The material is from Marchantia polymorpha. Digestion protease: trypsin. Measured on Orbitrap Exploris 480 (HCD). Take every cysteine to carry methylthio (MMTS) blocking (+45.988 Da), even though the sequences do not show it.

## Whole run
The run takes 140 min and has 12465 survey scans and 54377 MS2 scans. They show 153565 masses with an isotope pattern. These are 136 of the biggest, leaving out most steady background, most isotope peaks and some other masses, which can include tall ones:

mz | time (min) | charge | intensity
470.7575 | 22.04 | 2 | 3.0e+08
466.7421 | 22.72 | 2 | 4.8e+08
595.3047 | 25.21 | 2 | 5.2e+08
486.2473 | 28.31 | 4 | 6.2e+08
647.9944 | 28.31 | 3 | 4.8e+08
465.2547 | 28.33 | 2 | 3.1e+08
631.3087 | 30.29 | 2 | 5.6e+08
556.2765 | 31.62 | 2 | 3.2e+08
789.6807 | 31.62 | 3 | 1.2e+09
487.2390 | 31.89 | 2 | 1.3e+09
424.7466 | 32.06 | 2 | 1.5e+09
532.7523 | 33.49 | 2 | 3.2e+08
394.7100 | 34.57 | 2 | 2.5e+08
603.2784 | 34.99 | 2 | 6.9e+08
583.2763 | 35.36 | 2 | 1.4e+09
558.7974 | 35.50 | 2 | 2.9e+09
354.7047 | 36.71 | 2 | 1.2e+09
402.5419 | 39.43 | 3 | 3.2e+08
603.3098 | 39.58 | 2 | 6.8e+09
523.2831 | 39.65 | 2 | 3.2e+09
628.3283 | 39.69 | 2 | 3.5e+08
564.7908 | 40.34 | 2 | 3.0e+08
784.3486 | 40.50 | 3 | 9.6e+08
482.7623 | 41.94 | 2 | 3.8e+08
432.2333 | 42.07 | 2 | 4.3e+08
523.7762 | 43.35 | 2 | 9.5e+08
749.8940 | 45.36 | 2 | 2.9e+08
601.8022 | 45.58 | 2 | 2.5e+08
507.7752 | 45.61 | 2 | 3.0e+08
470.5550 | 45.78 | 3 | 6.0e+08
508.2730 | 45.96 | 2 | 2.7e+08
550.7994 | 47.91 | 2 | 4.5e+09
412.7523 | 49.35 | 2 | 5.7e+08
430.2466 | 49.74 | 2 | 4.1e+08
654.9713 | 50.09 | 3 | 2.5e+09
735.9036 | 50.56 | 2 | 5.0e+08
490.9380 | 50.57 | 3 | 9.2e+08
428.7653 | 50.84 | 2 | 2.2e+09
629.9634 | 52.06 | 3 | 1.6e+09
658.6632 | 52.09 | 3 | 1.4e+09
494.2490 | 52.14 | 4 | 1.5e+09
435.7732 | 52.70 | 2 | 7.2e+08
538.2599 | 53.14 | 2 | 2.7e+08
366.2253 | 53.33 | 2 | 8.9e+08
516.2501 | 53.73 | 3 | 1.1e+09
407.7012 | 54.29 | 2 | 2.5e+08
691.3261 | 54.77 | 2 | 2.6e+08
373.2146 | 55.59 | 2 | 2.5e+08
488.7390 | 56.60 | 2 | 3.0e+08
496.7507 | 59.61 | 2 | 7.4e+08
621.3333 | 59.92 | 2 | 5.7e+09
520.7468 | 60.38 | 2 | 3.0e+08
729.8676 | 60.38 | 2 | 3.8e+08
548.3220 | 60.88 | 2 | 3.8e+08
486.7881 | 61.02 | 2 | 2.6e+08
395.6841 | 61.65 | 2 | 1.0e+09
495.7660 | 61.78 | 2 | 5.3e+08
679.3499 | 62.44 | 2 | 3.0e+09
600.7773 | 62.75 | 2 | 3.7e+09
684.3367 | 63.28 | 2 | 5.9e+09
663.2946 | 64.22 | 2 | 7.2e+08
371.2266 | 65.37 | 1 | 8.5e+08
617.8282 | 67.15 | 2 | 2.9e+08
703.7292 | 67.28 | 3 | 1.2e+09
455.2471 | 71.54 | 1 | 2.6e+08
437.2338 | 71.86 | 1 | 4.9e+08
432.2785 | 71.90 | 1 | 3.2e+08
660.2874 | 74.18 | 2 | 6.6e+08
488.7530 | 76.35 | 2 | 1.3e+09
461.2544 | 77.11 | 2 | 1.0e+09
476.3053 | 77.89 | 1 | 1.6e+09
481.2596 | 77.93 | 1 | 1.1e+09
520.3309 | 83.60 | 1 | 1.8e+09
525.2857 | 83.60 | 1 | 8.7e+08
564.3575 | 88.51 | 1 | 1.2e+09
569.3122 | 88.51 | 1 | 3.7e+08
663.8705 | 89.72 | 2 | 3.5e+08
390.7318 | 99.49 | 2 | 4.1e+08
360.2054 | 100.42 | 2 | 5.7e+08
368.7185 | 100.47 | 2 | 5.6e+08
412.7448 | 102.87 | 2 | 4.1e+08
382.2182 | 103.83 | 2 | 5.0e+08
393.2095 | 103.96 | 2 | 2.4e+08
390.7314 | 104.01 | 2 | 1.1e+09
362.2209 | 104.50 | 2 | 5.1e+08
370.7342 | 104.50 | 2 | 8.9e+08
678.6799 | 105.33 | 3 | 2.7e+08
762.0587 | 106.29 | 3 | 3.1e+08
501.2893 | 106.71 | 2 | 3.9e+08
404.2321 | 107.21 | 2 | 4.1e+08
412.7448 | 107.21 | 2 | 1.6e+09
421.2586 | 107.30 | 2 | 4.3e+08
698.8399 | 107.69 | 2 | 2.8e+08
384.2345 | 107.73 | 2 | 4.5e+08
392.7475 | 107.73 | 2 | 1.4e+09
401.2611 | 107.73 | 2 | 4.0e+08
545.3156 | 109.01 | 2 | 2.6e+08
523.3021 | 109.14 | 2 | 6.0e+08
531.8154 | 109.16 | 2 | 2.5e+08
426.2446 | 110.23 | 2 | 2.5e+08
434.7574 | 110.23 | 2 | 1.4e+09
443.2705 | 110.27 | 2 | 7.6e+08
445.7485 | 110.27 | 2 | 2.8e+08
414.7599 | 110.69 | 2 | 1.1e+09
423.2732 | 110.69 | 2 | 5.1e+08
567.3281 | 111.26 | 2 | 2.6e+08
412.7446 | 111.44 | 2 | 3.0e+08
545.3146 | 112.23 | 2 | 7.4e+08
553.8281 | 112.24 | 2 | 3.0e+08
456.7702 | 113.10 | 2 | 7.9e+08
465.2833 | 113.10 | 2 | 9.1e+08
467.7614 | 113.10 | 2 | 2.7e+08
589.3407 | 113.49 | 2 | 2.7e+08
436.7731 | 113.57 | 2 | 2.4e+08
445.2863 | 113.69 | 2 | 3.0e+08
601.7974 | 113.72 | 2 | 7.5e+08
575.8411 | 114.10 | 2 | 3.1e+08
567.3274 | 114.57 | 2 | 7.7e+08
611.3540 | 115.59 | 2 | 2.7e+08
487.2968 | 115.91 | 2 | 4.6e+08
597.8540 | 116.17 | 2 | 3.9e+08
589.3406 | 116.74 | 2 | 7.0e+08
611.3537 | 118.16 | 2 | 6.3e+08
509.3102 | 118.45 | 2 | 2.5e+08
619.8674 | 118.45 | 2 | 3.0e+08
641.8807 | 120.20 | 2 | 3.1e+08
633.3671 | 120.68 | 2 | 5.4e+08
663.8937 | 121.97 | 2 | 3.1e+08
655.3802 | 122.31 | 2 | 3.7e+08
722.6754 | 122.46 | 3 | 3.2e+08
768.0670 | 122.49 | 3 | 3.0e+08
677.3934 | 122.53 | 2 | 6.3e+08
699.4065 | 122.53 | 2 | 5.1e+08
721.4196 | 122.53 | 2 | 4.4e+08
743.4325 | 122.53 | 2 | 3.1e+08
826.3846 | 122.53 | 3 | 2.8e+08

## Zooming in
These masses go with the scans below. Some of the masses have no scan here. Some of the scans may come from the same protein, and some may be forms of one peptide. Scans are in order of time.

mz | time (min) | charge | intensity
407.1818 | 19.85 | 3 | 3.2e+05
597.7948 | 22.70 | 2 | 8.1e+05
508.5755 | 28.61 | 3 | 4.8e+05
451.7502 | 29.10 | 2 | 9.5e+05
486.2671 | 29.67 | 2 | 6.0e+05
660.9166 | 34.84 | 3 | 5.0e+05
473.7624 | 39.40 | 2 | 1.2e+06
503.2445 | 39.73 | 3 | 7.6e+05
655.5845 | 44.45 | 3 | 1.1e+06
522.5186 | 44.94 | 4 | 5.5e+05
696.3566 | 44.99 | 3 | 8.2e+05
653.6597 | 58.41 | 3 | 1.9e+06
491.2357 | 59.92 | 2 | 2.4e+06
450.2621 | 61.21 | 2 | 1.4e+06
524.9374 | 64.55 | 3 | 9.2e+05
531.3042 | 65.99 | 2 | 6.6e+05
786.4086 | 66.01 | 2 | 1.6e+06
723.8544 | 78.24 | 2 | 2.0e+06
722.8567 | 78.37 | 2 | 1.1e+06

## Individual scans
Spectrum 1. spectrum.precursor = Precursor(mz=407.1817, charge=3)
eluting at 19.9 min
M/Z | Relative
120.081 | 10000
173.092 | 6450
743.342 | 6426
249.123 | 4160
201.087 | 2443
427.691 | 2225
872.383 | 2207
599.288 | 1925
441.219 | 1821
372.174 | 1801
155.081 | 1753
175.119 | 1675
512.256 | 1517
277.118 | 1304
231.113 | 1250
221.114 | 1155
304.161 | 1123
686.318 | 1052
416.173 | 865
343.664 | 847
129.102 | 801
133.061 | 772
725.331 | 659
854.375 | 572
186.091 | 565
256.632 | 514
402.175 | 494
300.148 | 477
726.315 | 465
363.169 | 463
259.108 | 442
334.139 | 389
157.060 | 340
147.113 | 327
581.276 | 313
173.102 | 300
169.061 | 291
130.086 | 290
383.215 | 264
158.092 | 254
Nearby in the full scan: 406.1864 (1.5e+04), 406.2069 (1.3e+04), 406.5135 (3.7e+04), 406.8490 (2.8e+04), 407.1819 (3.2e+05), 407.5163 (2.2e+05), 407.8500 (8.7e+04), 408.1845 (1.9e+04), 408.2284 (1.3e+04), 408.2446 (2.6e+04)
What it could be:
1. AEFEGSSAHER: firm, 99%
Marked peaks: 175.119 (y1 +R) | 304.161 (y2 +E) | 441.219 (y3 +H) | 221.114 (y3 2+) | 512.256 (y4 +A) | 256.632 (y4 2+) | 599.288 (y5 +S) | 300.148 (y5 2+) | 686.318 (y6 +S) | 343.664 (y6 2+) | 743.342 (y7 +G) | 372.174 (y7 2+) | 872.383 (y8 +E) | 201.087 (b2 +AE) | 158.092 (y1-NH3) | 581.276 (y5-H2O) | 725.331 (y7-H2O) | 726.315 (y7-NH3) | 363.169 (y7-H2O 2+) | 854.375 (y8-H2O) | 427.691 (y8-H2O 2+) | 173.092 (a2) | 249.123 (internal EF-CO) | 259.108 (internal EF-H2O) | 277.118 (internal EF) | 334.139 (internal FEG) | 120.081 (F immonium)

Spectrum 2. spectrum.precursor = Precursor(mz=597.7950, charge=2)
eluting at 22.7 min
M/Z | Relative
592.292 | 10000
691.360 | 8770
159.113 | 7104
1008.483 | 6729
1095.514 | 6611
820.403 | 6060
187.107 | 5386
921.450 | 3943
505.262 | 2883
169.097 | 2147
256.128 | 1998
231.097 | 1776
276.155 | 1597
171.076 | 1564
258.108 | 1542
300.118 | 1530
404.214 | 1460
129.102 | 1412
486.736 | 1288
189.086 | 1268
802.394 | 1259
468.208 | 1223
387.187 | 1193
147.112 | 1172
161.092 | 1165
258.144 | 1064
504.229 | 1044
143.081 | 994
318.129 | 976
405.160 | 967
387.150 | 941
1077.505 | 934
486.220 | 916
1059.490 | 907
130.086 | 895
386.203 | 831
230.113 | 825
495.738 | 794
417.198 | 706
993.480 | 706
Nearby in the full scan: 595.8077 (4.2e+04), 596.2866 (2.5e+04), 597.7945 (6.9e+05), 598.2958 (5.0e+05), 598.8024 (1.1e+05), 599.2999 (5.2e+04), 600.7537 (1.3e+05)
What it could be:
1. VSSTEVSTQEK: firm, 99%
Marked peaks: 147.112 (y1 +K) | 276.155 (y2 +E) | 404.214 (y3 +Q) | 505.262 (y4 +T) | 592.292 (y5 +S) | 691.360 (y6 +V) | 820.403 (y7 +E) | 921.450 (y8 +T) | 1008.483 (y9 +S) | 1095.514 (y10 +S) | 187.107 (b2 +VS) | 504.229 (b5 +STE) | 129.102 (y1-H2O) | 130.086 (y1-NH3) | 258.144 (y2-H2O) | 386.203 (y3-H2O) | 387.187 (y3-NH3) | 802.394 (y7-H2O) | 495.738 (y9-H2O 2+) | 1077.505 (y10-H2O) | 169.097 (b2-H2O) | 256.128 (b3-H2O) | 486.220 (b5-H2O) | 159.113 (a2) | 161.092 (internal ST-CO) | 171.076 (internal ST-H2O) | 189.086 (internal ST) | 230.113 (internal TQ) | 231.097 (internal TE) | 258.108 (internal QE) | 300.118 (internal STE-H2O) | 318.129 (internal STE) | 405.160 (internal SSTE) | 417.198 (internal STEV)

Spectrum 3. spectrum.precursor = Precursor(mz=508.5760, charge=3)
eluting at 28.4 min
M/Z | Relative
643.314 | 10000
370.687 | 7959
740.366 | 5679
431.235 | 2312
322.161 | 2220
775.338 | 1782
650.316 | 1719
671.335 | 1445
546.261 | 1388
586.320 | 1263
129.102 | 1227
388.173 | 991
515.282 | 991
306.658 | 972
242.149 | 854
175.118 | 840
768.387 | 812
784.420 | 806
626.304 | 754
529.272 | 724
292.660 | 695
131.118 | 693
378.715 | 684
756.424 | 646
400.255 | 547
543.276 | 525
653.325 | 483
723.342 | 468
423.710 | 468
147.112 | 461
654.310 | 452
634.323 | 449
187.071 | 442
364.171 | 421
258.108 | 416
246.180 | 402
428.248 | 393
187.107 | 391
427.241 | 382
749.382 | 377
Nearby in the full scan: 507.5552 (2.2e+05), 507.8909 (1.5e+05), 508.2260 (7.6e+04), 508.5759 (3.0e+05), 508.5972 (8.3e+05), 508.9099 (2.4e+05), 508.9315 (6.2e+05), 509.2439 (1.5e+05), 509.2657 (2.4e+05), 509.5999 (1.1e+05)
What it could be:
1. RKEDMDVGEAM[+15.9949]VK: good, 90%
Marked peaks: 147.112 (y1 +K) | 246.180 (y2 +V) | 650.316 (y6) | 749.382 (y7 +V) | 529.272 (b4) | 775.338 (b6 +MD) | 388.173 (b6 2+) | 129.102 (y1-H2O) | 400.255 (y4-CH4SO) | 586.320 (y6-CH4SO)

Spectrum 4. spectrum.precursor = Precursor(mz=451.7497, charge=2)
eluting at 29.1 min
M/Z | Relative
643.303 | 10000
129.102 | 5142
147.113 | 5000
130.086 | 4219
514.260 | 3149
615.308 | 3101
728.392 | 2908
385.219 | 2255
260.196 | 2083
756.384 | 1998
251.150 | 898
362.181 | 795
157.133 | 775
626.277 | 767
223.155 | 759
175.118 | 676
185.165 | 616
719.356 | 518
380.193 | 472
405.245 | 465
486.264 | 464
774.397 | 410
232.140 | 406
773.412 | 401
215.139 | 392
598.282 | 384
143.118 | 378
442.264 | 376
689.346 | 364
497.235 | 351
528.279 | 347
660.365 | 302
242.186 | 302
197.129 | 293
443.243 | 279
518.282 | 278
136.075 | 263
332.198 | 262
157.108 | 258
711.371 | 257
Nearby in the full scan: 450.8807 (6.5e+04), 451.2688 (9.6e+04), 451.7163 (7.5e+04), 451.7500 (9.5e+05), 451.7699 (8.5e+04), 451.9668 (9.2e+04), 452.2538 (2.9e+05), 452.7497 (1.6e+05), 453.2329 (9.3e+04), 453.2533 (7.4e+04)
What it could be:
1. RIDEELK: speculative, 35%
2. RLDEELK: speculative, 35%
3. VEREEIK: speculative, 10%
4. VREEELK: speculative, 10%
Marked peaks (best match): 147.113 (y1 +K) | 260.196 (y2 +L) | 518.282 (y4 +EE) | 385.219 (b3 +RID) | 514.260 (b4 +E) | 643.303 (b5 +E) | 756.384 (b6 +L) | 129.102 (y1-H2O) | 130.086 (y1-NH3) | 242.186 (y2-H2O) | 497.235 (b4-NH3) | 626.277 (b5-NH3) | 486.264 (a4) | 615.308 (a5) | 728.392 (a6)

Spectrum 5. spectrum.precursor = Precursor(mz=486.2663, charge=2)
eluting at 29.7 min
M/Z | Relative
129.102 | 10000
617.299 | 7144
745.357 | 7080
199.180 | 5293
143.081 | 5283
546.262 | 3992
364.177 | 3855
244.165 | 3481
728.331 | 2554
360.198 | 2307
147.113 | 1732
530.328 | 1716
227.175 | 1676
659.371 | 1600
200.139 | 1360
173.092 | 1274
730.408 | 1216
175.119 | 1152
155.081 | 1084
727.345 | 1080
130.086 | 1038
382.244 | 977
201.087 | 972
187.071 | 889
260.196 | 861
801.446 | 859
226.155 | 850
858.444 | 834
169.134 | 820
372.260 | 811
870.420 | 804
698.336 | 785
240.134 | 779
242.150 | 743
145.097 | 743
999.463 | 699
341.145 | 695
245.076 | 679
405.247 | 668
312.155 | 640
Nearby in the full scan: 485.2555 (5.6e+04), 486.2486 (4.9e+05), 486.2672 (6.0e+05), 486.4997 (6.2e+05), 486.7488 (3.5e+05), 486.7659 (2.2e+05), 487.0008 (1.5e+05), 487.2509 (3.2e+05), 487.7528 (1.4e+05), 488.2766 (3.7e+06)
What it could be:
1. LLQAGEANR: firm, 99%
Marked peaks: 175.119 (y1 +R) | 360.198 (y3 +AN) | 546.262 (y5 +GE) | 617.299 (y6 +A) | 745.357 (y7 +Q) | 858.444 (y8 +L) | 227.175 (b2 +LL) | 727.345 (y7-H2O) | 728.331 (y7-NH3) | 364.177 (y7-H2O 2+) | 199.180 (a2) | 173.092 (internal EA-CO) | 187.071 (internal GE) | 201.087 (internal EA) | 242.150 (internal LQ)
Probable co-eluting peptide: AAATEKPVDEEAAESAKPK/4 at m/z 486.25, with 143.081 (b2) | 147.113 (y1) | 244.165 (y2) | 372.260 (y3) | 530.328 (y5) | 659.371 (y6) | 730.408 (y7) | 801.446 (y8)

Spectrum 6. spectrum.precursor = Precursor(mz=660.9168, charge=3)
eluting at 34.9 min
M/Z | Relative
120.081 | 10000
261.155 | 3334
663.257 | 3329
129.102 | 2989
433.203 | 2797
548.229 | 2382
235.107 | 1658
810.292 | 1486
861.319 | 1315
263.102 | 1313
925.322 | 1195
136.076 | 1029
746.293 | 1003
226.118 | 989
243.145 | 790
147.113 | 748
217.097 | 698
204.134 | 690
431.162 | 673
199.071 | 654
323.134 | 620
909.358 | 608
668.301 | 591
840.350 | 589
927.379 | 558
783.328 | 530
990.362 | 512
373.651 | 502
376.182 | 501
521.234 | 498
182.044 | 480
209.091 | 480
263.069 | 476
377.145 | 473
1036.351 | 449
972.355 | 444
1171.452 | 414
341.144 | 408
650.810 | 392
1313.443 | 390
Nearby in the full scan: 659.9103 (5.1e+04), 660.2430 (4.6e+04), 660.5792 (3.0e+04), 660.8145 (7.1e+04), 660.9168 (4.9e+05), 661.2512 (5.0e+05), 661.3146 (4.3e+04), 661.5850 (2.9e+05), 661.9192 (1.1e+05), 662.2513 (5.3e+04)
What it could be:
1. FDNKYDGSEDM[+15.9949]DDGDGGK: firm, 99%
Marked peaks: 147.113 (y1 +K) | 204.134 (y2 +G) | 261.155 (y3 +G) | 376.182 (y4 +D) | 433.203 (y5 +G) | 548.229 (y6 +D) | 663.257 (y7 +D) | 810.292 (y8 +M[+15.9949]) | 925.322 (y9 +D) | 1313.443 (y13) | 263.102 (b2 +FD) | 377.145 (b3 +N) | 668.301 (b5 +KY) | 783.328 (b6 +D) | 840.350 (b7 +G) | 927.379 (b8 +S) | 1171.452 (b10 +ED) | 129.102 (y1-H2O) | 243.145 (y3-H2O) | 746.293 (y8-CH4SO) | 861.319 (y9-CH4SO) | 990.362 (y10-CH4SO) | 1036.351 (y10-H2O) | 235.107 (a2) | 263.069 (internal DM[+15.9949]) | 521.234 (internal DNKY) | 120.081 (F immonium) | 136.076 (Y immonium)

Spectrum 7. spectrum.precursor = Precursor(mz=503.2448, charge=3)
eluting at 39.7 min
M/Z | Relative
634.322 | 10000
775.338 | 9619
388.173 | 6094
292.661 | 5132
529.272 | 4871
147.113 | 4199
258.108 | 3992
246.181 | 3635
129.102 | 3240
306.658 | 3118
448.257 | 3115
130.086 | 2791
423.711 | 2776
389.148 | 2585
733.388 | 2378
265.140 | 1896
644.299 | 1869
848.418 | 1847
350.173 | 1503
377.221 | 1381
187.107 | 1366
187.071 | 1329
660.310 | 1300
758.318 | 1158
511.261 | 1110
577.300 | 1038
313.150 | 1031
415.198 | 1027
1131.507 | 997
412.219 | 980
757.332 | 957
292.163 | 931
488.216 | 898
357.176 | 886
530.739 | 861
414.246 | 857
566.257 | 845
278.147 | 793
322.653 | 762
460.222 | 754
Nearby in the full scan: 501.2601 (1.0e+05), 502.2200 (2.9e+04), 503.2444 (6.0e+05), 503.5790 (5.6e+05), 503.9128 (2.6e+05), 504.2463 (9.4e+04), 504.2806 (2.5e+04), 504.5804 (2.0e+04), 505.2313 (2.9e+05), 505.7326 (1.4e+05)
Against scan 3, this peptide measures about 15.99 Da lighter. The peaks in common include that scan's b4, b6, b6 2+, y1 and y2. Moved by the same mass: scan 3's y6 to 634.322, y7 to 733.388.
What it could be:
1. RKEDMDVGEAMVK: firm, 99%
Marked peaks: 147.113 (y1 +K) | 246.181 (y2 +V) | 377.221 (y3 +M) | 448.257 (y4 +A) | 577.300 (y5 +E) | 634.322 (y6 +G) | 733.388 (y7 +V) | 848.418 (y8 +D) | 414.246 (b3 +RKE) | 529.272 (b4 +D) | 265.140 (b4 2+) | 660.310 (b5 +M) | 775.338 (b6 +D) | 388.173 (b6 2+) | 530.739 (b9 2+ +VGE) | 1131.507 (b10 +A) | 566.257 (b10 2+) | 129.102 (y1-H2O) | 130.086 (y1-NH3) | 511.261 (b4-H2O) | 757.332 (b6-H2O) | 758.318 (b6-NH3) | 187.071 (internal GE) | 258.108 (internal GEA) | 357.176 (internal VGEA) | 389.148 (internal GEAM)

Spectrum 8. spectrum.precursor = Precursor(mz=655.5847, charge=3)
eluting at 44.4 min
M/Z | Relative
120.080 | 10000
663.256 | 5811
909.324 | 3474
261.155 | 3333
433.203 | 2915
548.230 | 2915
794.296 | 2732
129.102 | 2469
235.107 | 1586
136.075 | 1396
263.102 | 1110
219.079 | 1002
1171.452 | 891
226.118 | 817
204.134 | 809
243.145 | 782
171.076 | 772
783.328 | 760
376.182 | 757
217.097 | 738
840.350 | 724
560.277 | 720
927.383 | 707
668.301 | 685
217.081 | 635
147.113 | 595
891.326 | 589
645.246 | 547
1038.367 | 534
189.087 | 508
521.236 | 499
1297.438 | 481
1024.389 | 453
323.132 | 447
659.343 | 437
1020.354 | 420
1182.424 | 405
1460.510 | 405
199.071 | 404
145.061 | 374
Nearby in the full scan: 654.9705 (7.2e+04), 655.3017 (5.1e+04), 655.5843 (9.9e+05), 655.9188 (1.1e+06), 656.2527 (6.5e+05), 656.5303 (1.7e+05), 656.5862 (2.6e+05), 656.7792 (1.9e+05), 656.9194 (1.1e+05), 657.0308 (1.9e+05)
Against scan 6, this peptide measures about 16.00 Da lighter. Recurring here: scan 6's b10, y1, y2, y3, y4, y5, y6 and y7. Moved by the same mass: scan 6's y8 to 794.296, y9 to 909.324, y13 to 1297.438.
What it could be:
1. FDNKYDGSEDMDDGDGGK: firm, 99%
Marked peaks: 147.113 (y1 +K) | 204.134 (y2 +G) | 261.155 (y3 +G) | 376.182 (y4 +D) | 433.203 (y5 +G) | 548.230 (y6 +D) | 663.256 (y7 +D) | 794.296 (y8 +M) | 909.324 (y9 +D) | 1038.367 (y10 +E) | 1182.424 (y12 +GS) | 1297.438 (y13 +D) | 1460.510 (y14 +Y) | 263.102 (b2 +FD) | 668.301 (b5 +NKY) | 783.328 (b6 +D) | 840.350 (b7 +G) | 927.383 (b8 +S) | 1171.452 (b10 +ED) | 129.102 (y1-H2O) | 243.145 (y3-H2O) | 645.246 (y7-H2O) | 1020.354 (y10-H2O) | 235.107 (a2) | 145.061 (internal GS) | 189.087 (internal SE-CO) | 199.071 (internal SE-H2O) | 217.081 (internal SE) | 521.236 (internal DNKY) | 120.080 (F immonium) | 136.075 (Y immonium)

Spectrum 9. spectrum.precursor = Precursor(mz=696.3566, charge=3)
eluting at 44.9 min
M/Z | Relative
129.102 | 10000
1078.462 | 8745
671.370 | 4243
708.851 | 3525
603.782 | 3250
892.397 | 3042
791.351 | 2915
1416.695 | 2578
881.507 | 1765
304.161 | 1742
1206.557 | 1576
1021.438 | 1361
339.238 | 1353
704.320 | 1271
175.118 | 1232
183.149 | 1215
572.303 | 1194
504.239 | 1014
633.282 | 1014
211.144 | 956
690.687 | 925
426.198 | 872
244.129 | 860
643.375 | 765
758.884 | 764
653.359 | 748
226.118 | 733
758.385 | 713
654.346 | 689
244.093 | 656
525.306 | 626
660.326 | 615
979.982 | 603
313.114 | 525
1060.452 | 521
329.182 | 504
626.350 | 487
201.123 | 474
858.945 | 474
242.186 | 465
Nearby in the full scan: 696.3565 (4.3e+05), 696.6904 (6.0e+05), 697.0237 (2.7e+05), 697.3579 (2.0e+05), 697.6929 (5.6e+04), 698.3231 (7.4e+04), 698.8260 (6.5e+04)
What it could be:
1. KDQSLVPLKGETSAEAEER: firm, 99%
Marked peaks: 175.118 (y1 +R) | 304.161 (y2 +E) | 504.239 (y4 +AE) | 633.282 (y5 +E) | 704.320 (y6 +A) | 791.351 (y7 +S) | 892.397 (y8 +T) | 1021.438 (y9 +E) | 1078.462 (y10 +G) | 1206.557 (y11 +K) | 603.782 (y11 2+) | 660.326 (y12 2+ +L) | 1416.695 (y13 +P) | 708.851 (y13 2+) | 758.385 (y14 2+ +V) | 979.982 (y18 2+) | 244.129 (b2 +KD) | 572.303 (b5 +QSL) | 671.370 (b6 +V) | 881.507 (b8 +PL) | 1060.452 (y10-H2O) | 226.118 (b2-H2O) | 653.359 (b6-H2O) | 654.346 (b6-NH3) | 525.306 (b10-NH3 2+) | 643.375 (a6) | 690.687 (parent-NH3 3+) | 183.149 (internal PL-CO) | 201.123 (internal SL) | 211.144 (internal PL) | 242.186 (internal LK) | 244.093 (internal DQ) | 329.182 (internal QSL) | 339.238 (internal PLK) | 626.350 (internal PLKGET) | 758.884 (y14 2+ M+1)

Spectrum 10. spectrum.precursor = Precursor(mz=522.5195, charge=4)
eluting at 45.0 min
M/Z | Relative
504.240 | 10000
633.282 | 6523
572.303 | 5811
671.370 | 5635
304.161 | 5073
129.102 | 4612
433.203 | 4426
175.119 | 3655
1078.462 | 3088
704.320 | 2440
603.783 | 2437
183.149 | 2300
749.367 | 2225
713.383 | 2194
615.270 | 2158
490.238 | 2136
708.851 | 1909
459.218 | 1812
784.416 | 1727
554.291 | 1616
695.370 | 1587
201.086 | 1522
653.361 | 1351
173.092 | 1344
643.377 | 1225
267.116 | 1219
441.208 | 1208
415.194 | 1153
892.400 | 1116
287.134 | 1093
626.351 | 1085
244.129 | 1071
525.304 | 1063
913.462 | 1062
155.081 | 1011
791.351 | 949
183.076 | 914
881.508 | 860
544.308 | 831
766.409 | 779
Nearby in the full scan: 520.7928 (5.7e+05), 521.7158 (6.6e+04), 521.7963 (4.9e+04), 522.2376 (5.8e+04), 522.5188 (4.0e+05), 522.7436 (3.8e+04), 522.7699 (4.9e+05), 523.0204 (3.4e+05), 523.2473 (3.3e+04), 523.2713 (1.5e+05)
The same neutral mass as scan 9, in a different charge state and at about the same time. Shared peaks include that scan's y4, y5, y6, y7, y8, y10, y11 2+ and y13 2+.
What it could be:
1. KDQSLVPLKGETSAEAEER: firm, 99%
Marked peaks: 175.119 (y1 +R) | 304.161 (y2 +E) | 433.203 (y3 +E) | 504.240 (y4 +A) | 633.282 (y5 +E) | 704.320 (y6 +A) | 791.351 (y7 +S) | 892.400 (y8 +T) | 1078.462 (y10 +GE) | 603.783 (y11 2+ +K) | 708.851 (y13 2+ +PL) | 244.129 (b2 +KD) | 459.218 (b4 +QS) | 572.303 (b5 +L) | 671.370 (b6 +V) | 881.508 (b8 +PL) | 287.134 (y2-NH3) | 415.194 (y3-H2O) | 615.270 (y5-H2O) | 913.462 (y17-H2O 2+) | 441.208 (b4-H2O) | 554.291 (b5-H2O) | 653.361 (b6-H2O) | 525.304 (b10-NH3 2+) | 544.308 (a5) | 643.377 (a6) | 173.092 (internal AE-CO) | 183.076 (internal AE-H2O) | 201.086 (internal AE) | 626.351 (internal PLKGET)

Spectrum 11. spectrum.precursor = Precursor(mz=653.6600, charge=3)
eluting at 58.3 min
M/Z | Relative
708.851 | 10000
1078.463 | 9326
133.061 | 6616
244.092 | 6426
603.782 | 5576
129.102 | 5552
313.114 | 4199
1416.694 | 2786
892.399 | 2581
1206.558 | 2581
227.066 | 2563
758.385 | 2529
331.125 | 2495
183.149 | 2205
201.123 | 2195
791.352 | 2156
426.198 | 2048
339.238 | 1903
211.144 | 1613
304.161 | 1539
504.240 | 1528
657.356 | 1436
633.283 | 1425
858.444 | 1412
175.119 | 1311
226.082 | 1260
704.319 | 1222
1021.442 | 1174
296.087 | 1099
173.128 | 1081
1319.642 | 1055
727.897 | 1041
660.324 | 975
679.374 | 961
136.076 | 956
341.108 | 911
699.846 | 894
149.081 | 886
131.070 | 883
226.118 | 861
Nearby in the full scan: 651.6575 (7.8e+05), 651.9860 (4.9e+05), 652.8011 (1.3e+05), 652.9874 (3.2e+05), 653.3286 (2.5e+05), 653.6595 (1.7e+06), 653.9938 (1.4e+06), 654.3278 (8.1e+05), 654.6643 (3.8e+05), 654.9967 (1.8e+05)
Against scan 9, this peptide measures about 128.09 Da lighter. Shared peaks include that scan's y9, y10, y11, y11 2+, y12 2+, y13, y13 2+ and y14 2+.
What it could be:
1. DQSLVPLKGETSAEAEER: firm, 99%
Marked peaks: 175.119 (y1 +R) | 304.161 (y2 +E) | 504.240 (y4 +AE) | 633.283 (y5 +E) | 704.319 (y6 +A) | 791.352 (y7 +S) | 892.399 (y8 +T) | 1021.442 (y9 +E) | 1078.463 (y10 +G) | 1206.558 (y11 +K) | 603.782 (y11 2+) | 1319.642 (y12 +L) | 660.324 (y12 2+) | 1416.694 (y13 +P) | 708.851 (y13 2+) | 758.385 (y14 2+ +V) | 858.444 (y16 2+ +SL) | 244.092 (b2 +DQ) | 331.125 (b3 +S) | 699.846 (y13-H2O 2+) | 226.082 (b2-H2O) | 227.066 (b2-NH3) | 313.114 (b3-H2O) | 426.198 (b4-H2O) | 173.128 (internal SL-CO) | 183.149 (internal PL-CO) | 201.123 (internal SL) | 211.144 (internal PL) | 339.238 (internal PLK)

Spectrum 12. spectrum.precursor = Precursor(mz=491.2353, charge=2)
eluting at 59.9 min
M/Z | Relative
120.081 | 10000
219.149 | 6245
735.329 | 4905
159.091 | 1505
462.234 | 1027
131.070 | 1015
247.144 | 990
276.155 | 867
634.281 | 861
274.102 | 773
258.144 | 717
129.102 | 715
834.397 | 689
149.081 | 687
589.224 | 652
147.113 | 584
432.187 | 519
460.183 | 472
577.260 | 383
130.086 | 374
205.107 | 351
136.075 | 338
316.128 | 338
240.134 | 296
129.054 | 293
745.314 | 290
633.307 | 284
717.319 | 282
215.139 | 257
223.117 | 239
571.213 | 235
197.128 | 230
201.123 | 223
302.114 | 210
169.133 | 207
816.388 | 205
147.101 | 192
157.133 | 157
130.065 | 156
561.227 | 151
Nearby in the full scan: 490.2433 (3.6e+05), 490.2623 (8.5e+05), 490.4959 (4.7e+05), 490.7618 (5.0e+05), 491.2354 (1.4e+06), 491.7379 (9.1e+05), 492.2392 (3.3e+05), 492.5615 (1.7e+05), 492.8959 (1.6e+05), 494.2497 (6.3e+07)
What it could be:
1. FVTGDWEK: firm, 99%
Marked peaks: 147.113 (y1 +K) | 276.155 (y2 +E) | 462.234 (y3 +W) | 577.260 (y4 +D) | 634.281 (y5 +G) | 735.329 (y6 +T) | 834.397 (y7 +V) | 247.144 (b2 +FV) | 129.102 (y1-H2O) | 130.086 (y1-NH3) | 258.144 (y2-H2O) | 717.319 (y6-H2O) | 816.388 (y7-H2O) | 219.149 (a2) | 201.123 (internal VT) | 274.102 (internal TGD) | 302.114 (internal DW) | 316.128 (internal WE) | 460.183 (internal TGDW) | 120.081 (F immonium) | 159.091 (W immonium)

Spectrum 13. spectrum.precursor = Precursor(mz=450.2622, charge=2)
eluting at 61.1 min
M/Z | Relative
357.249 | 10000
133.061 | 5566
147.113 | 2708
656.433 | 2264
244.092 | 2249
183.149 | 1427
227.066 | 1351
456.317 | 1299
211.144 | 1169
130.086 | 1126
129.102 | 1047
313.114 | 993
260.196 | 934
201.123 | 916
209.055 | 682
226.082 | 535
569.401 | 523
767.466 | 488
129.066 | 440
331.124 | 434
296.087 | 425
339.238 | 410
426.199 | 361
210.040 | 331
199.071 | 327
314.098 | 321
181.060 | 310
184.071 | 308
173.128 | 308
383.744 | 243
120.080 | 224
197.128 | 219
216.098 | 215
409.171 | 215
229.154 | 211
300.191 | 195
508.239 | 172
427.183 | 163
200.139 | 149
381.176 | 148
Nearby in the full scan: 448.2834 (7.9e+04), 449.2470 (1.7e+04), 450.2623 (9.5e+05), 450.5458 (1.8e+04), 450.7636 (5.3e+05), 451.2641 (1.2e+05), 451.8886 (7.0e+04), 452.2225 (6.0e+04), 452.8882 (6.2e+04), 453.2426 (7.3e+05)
Relative to scan 11, the neutral mass is about 1059.45 Da lighter. Recurring here: scan 11's b2 and b3. Moved by the same mass: that scan's y11 to 147.113 (y1 here), y12 to 260.196 (y2 here), y13 to 357.249 (y3 here).
What it could be:
1. DQSLVPLK: firm, 99%
Marked peaks: 147.113 (y1 +K) | 260.196 (y2 +L) | 357.249 (y3 +P) | 456.317 (y4 +V) | 569.401 (y5 +L) | 656.433 (y6 +S) | 244.092 (b2 +DQ) | 331.124 (b3 +S) | 129.102 (y1-H2O) | 130.086 (y1-NH3) | 339.238 (y3-H2O) | 767.466 (y7-NH3) | 383.744 (y7-H2O 2+) | 226.082 (b2-H2O) | 227.066 (b2-NH3) | 313.114 (b3-H2O) | 314.098 (b3-NH3) | 426.199 (b4-H2O) | 427.183 (b4-NH3) | 216.098 (a2) | 173.128 (internal SL-CO) | 183.149 (internal PL-CO) | 197.128 (internal VP) | 201.123 (internal SL) | 211.144 (internal PL) | 300.191 (internal SLV)

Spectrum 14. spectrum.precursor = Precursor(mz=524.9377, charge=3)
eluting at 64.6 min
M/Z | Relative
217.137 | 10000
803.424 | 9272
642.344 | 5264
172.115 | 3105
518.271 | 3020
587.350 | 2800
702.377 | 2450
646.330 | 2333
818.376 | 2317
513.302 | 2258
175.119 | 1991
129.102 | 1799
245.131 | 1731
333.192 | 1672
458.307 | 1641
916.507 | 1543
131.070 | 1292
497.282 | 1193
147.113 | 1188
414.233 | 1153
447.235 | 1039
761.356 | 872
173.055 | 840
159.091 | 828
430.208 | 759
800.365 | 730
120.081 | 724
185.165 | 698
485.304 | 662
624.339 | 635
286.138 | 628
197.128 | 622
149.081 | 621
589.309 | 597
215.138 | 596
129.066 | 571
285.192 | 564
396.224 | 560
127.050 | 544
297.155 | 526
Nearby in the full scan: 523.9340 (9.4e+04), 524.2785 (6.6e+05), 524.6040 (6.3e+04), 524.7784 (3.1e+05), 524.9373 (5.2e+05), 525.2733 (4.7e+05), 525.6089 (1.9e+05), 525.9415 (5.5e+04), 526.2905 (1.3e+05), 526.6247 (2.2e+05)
What it could be:
1. KGVEVELGDGAANWK: firm, 99%
Marked peaks: 147.113 (y1 +K) | 333.192 (y2 +W) | 447.235 (y3 +N) | 518.271 (y4 +A) | 589.309 (y5 +A) | 646.330 (y6 +G) | 761.356 (y7 +D) | 818.376 (y8 +G) | 285.192 (b3 +KGV) | 414.233 (b4 +E) | 513.302 (b5 +V) | 642.344 (b6 +E) | 129.102 (y1-H2O) | 430.208 (y3-NH3) | 800.365 (y8-H2O) | 396.224 (b4-H2O) | 624.339 (b6-H2O) | 485.304 (a5) | 286.138 (internal GVE) | 159.091 (W immonium)
Probable co-eluting peptide: MLTDEALVR/2 at m/z 524.28, with 175.119 (y1) | 245.131 (b2) | 458.307 (y4) | 587.350 (y5) | 702.377 (y6) | 803.424 (y7) | 916.507 (y8)

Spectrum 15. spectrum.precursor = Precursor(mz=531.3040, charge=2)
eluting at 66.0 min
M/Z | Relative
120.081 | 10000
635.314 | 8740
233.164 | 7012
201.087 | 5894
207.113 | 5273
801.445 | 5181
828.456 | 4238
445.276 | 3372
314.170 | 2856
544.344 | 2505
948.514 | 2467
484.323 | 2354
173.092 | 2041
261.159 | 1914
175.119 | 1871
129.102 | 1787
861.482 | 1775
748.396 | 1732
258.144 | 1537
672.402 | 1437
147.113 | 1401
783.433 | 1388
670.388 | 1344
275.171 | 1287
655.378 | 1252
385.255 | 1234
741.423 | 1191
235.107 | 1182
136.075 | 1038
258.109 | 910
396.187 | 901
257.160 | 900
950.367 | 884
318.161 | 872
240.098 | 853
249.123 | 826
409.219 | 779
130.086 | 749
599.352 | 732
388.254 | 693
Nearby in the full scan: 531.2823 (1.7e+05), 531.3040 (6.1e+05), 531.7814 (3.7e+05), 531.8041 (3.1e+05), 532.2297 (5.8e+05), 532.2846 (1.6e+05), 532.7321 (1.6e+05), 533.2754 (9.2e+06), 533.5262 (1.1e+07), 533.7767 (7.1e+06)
What it could be:
1. LFEQVGLQK: firm, 99%
Marked peaks: 147.113 (y1 +K) | 275.171 (y2 +Q) | 388.254 (y3 +L) | 445.276 (y4 +G) | 544.344 (y5 +V) | 672.402 (y6 +Q) | 801.445 (y7 +E) | 948.514 (y8 +F) | 261.159 (b2 +LF) | 129.102 (y1-H2O) | 130.086 (y1-NH3) | 257.160 (y2-H2O) | 258.144 (y2-NH3) | 655.378 (y6-NH3) | 783.433 (y7-H2O) | 233.164 (a2) | 240.098 (internal EQ-H2O) | 258.109 (internal EQ) | 120.081 (F immonium)
Probable co-eluting peptide: SFSAADVPIR/2 at m/z 531.78, with 175.119 (y1) | 235.107 (b2) | 385.255 (y3) | 484.323 (y4) | 599.352 (y5) | 670.388 (y6) | 741.423 (y7) | 828.456 (y8)

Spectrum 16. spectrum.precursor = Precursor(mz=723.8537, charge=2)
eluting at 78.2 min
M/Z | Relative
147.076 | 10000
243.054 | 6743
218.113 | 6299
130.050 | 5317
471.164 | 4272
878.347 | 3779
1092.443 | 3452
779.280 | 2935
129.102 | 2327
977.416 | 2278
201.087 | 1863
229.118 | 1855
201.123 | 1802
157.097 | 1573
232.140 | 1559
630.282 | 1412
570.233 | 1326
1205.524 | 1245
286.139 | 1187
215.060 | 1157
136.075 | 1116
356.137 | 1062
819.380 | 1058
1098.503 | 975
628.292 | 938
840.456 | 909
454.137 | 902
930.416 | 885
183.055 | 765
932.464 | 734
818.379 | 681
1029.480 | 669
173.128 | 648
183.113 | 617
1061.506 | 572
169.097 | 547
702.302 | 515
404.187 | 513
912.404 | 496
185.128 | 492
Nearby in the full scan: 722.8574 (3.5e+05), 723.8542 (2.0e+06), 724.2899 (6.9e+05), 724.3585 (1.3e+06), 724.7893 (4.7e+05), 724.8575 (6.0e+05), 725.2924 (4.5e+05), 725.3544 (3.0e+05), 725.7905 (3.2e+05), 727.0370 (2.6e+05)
What it could be:
1. GVEVELGDGAANWK with an M+2 precursor: speculative, 25%
2. GVEVELGDGAAN[+0.9840]WK with an M+1 precursor: speculative, 10%
The 1 Da shift has two readings: isotope or deamidation.
Marked peaks (best match): 818.379 (y8) | 157.097 (b2 +GV) | 286.139 (b3 +E) | 129.102 (a2) | 819.380 (y8 M+1)

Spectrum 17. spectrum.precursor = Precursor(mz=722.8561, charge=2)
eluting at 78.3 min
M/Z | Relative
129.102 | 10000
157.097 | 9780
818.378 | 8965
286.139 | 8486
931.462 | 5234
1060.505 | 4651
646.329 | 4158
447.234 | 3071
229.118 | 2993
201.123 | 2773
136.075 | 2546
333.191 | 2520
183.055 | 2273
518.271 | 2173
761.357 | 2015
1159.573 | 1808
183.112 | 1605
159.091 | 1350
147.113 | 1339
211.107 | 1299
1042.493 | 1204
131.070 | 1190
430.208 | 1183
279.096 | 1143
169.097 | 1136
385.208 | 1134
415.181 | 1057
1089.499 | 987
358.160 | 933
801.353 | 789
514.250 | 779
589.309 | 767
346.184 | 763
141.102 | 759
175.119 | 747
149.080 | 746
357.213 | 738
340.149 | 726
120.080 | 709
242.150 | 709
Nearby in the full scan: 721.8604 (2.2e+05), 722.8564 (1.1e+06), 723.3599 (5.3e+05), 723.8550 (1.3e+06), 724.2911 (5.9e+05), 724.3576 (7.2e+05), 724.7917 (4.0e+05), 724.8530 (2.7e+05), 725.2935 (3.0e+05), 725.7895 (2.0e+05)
Relative to scan 14, this peptide measures about 128.09 Da lighter. Shared peaks include scan 14's y1, y2, y3, y4, y5, y6, y7 and y8. Shifted by that mass: that scan's b3 to 157.097 (b2 here), b4 to 286.139 (b3 here), b5 to 385.208 (b4 here), b6 to 514.250 (b5 here).
What it could be:
1. GVEVELGDGAANWK: firm, 99%
Marked peaks: 147.113 (y1 +K) | 333.191 (y2 +W) | 447.234 (y3 +N) | 518.271 (y4 +A) | 589.309 (y5 +A) | 646.329 (y6 +G) | 761.357 (y7 +D) | 818.378 (y8 +G) | 931.462 (y9 +L) | 1060.505 (y10 +E) | 1159.573 (y11 +V) | 157.097 (b2 +GV) | 286.139 (b3 +E) | 385.208 (b4 +V) | 514.250 (b5 +E) | 430.208 (y3-NH3) | 801.353 (y8-NH3) | 1042.493 (y10-H2O) | 129.102 (a2) | 357.213 (a4) | 201.123 (internal VE-CO) | 211.107 (internal VE-H2O) | 229.118 (internal VE) | 340.149 (internal EVE-H2O) | 358.160 (internal EVE) | 415.181 (internal ELGD) | 159.091 (W immonium)

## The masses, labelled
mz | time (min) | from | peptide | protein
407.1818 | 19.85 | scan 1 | AEFEGSSAHER | RNA helicase (A0AAF6B6C8)
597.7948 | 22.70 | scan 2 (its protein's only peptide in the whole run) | VSSTEVSTQEK | 4-hydroxy-tetrahydrodipicolinate synthase (A0AAF6ASN6) (rests on one peptide)
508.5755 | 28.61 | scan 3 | RKEDMDVGEAM[+15.9949]VK | Bms1-type G domain-containing protein (A0A176VMA5)
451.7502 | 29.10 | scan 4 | RIDEELK (only a guess) | Protein ARMADILLO REPEAT KINESIN1 (A0AAF6B716), if the peptide is right
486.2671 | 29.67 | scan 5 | LLQAGEANR | Protein ARMADILLO REPEAT KINESIN1 (A0AAF6B716)
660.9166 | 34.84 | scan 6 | FDNKYDGSEDM[+15.9949]DDGDGGK | Bms1-type G domain-containing protein (A0A176VMA5)
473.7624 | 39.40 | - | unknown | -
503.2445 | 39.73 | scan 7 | RKEDMDVGEAMVK | Bms1-type G domain-containing protein (A0A176VMA5)
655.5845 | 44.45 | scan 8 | FDNKYDGSEDMDDGDGGK | Bms1-type G domain-containing protein (A0A176VMA5)
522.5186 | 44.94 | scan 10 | KDQSLVPLKGETSAEAEER | Bms1-type G domain-containing protein (A0A176VMA5)
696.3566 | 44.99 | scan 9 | KDQSLVPLKGETSAEAEER | Bms1-type G domain-containing protein (A0A176VMA5)
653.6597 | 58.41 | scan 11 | DQSLVPLKGETSAEAEER | Bms1-type G domain-containing protein (A0A176VMA5)
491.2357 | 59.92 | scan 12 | FVTGDWEK | Bms1-type G domain-containing protein (A0A176VMA5)
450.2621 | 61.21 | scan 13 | DQSLVPLK | Bms1-type G domain-containing protein (A0A176VMA5)
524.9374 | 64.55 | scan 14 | KGVEVELGDGAANWK | Bms1-type G domain-containing protein (A0A176VMA5)
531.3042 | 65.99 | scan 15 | LFEQVGLQK | Protein ARMADILLO REPEAT KINESIN1 (A0AAF6B716)
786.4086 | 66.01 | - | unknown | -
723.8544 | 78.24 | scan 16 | GVEVELGDGAANWK with an M+2 precursor (only a guess) | Bms1-type G domain-containing protein (A0A176VMA5), if the peptide is right
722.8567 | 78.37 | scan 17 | GVEVELGDGAANWK | Bms1-type G domain-containing protein (A0A176VMA5)

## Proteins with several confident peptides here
- Scans 3, 6, 7, 8, 9, 10, 11, 12, 13, 14 and 17: 8 peptides of Bms1-type G domain-containing protein (AXG93_3265s1030, A0A176VMA5). These scans cover residues 384-396, 653-667, 770-777, 819-837 and 848-865 of its 1458 residues. Scan 16 may belong here too.
- Scans 5 and 15: 2 peptides of Protein ARMADILLO REPEAT KINESIN1 (Mp_4g06510, A0AAF6B716). These scans cover residues 260-268 and 741-749 of its 1003 residues. Scan 4 may belong here too.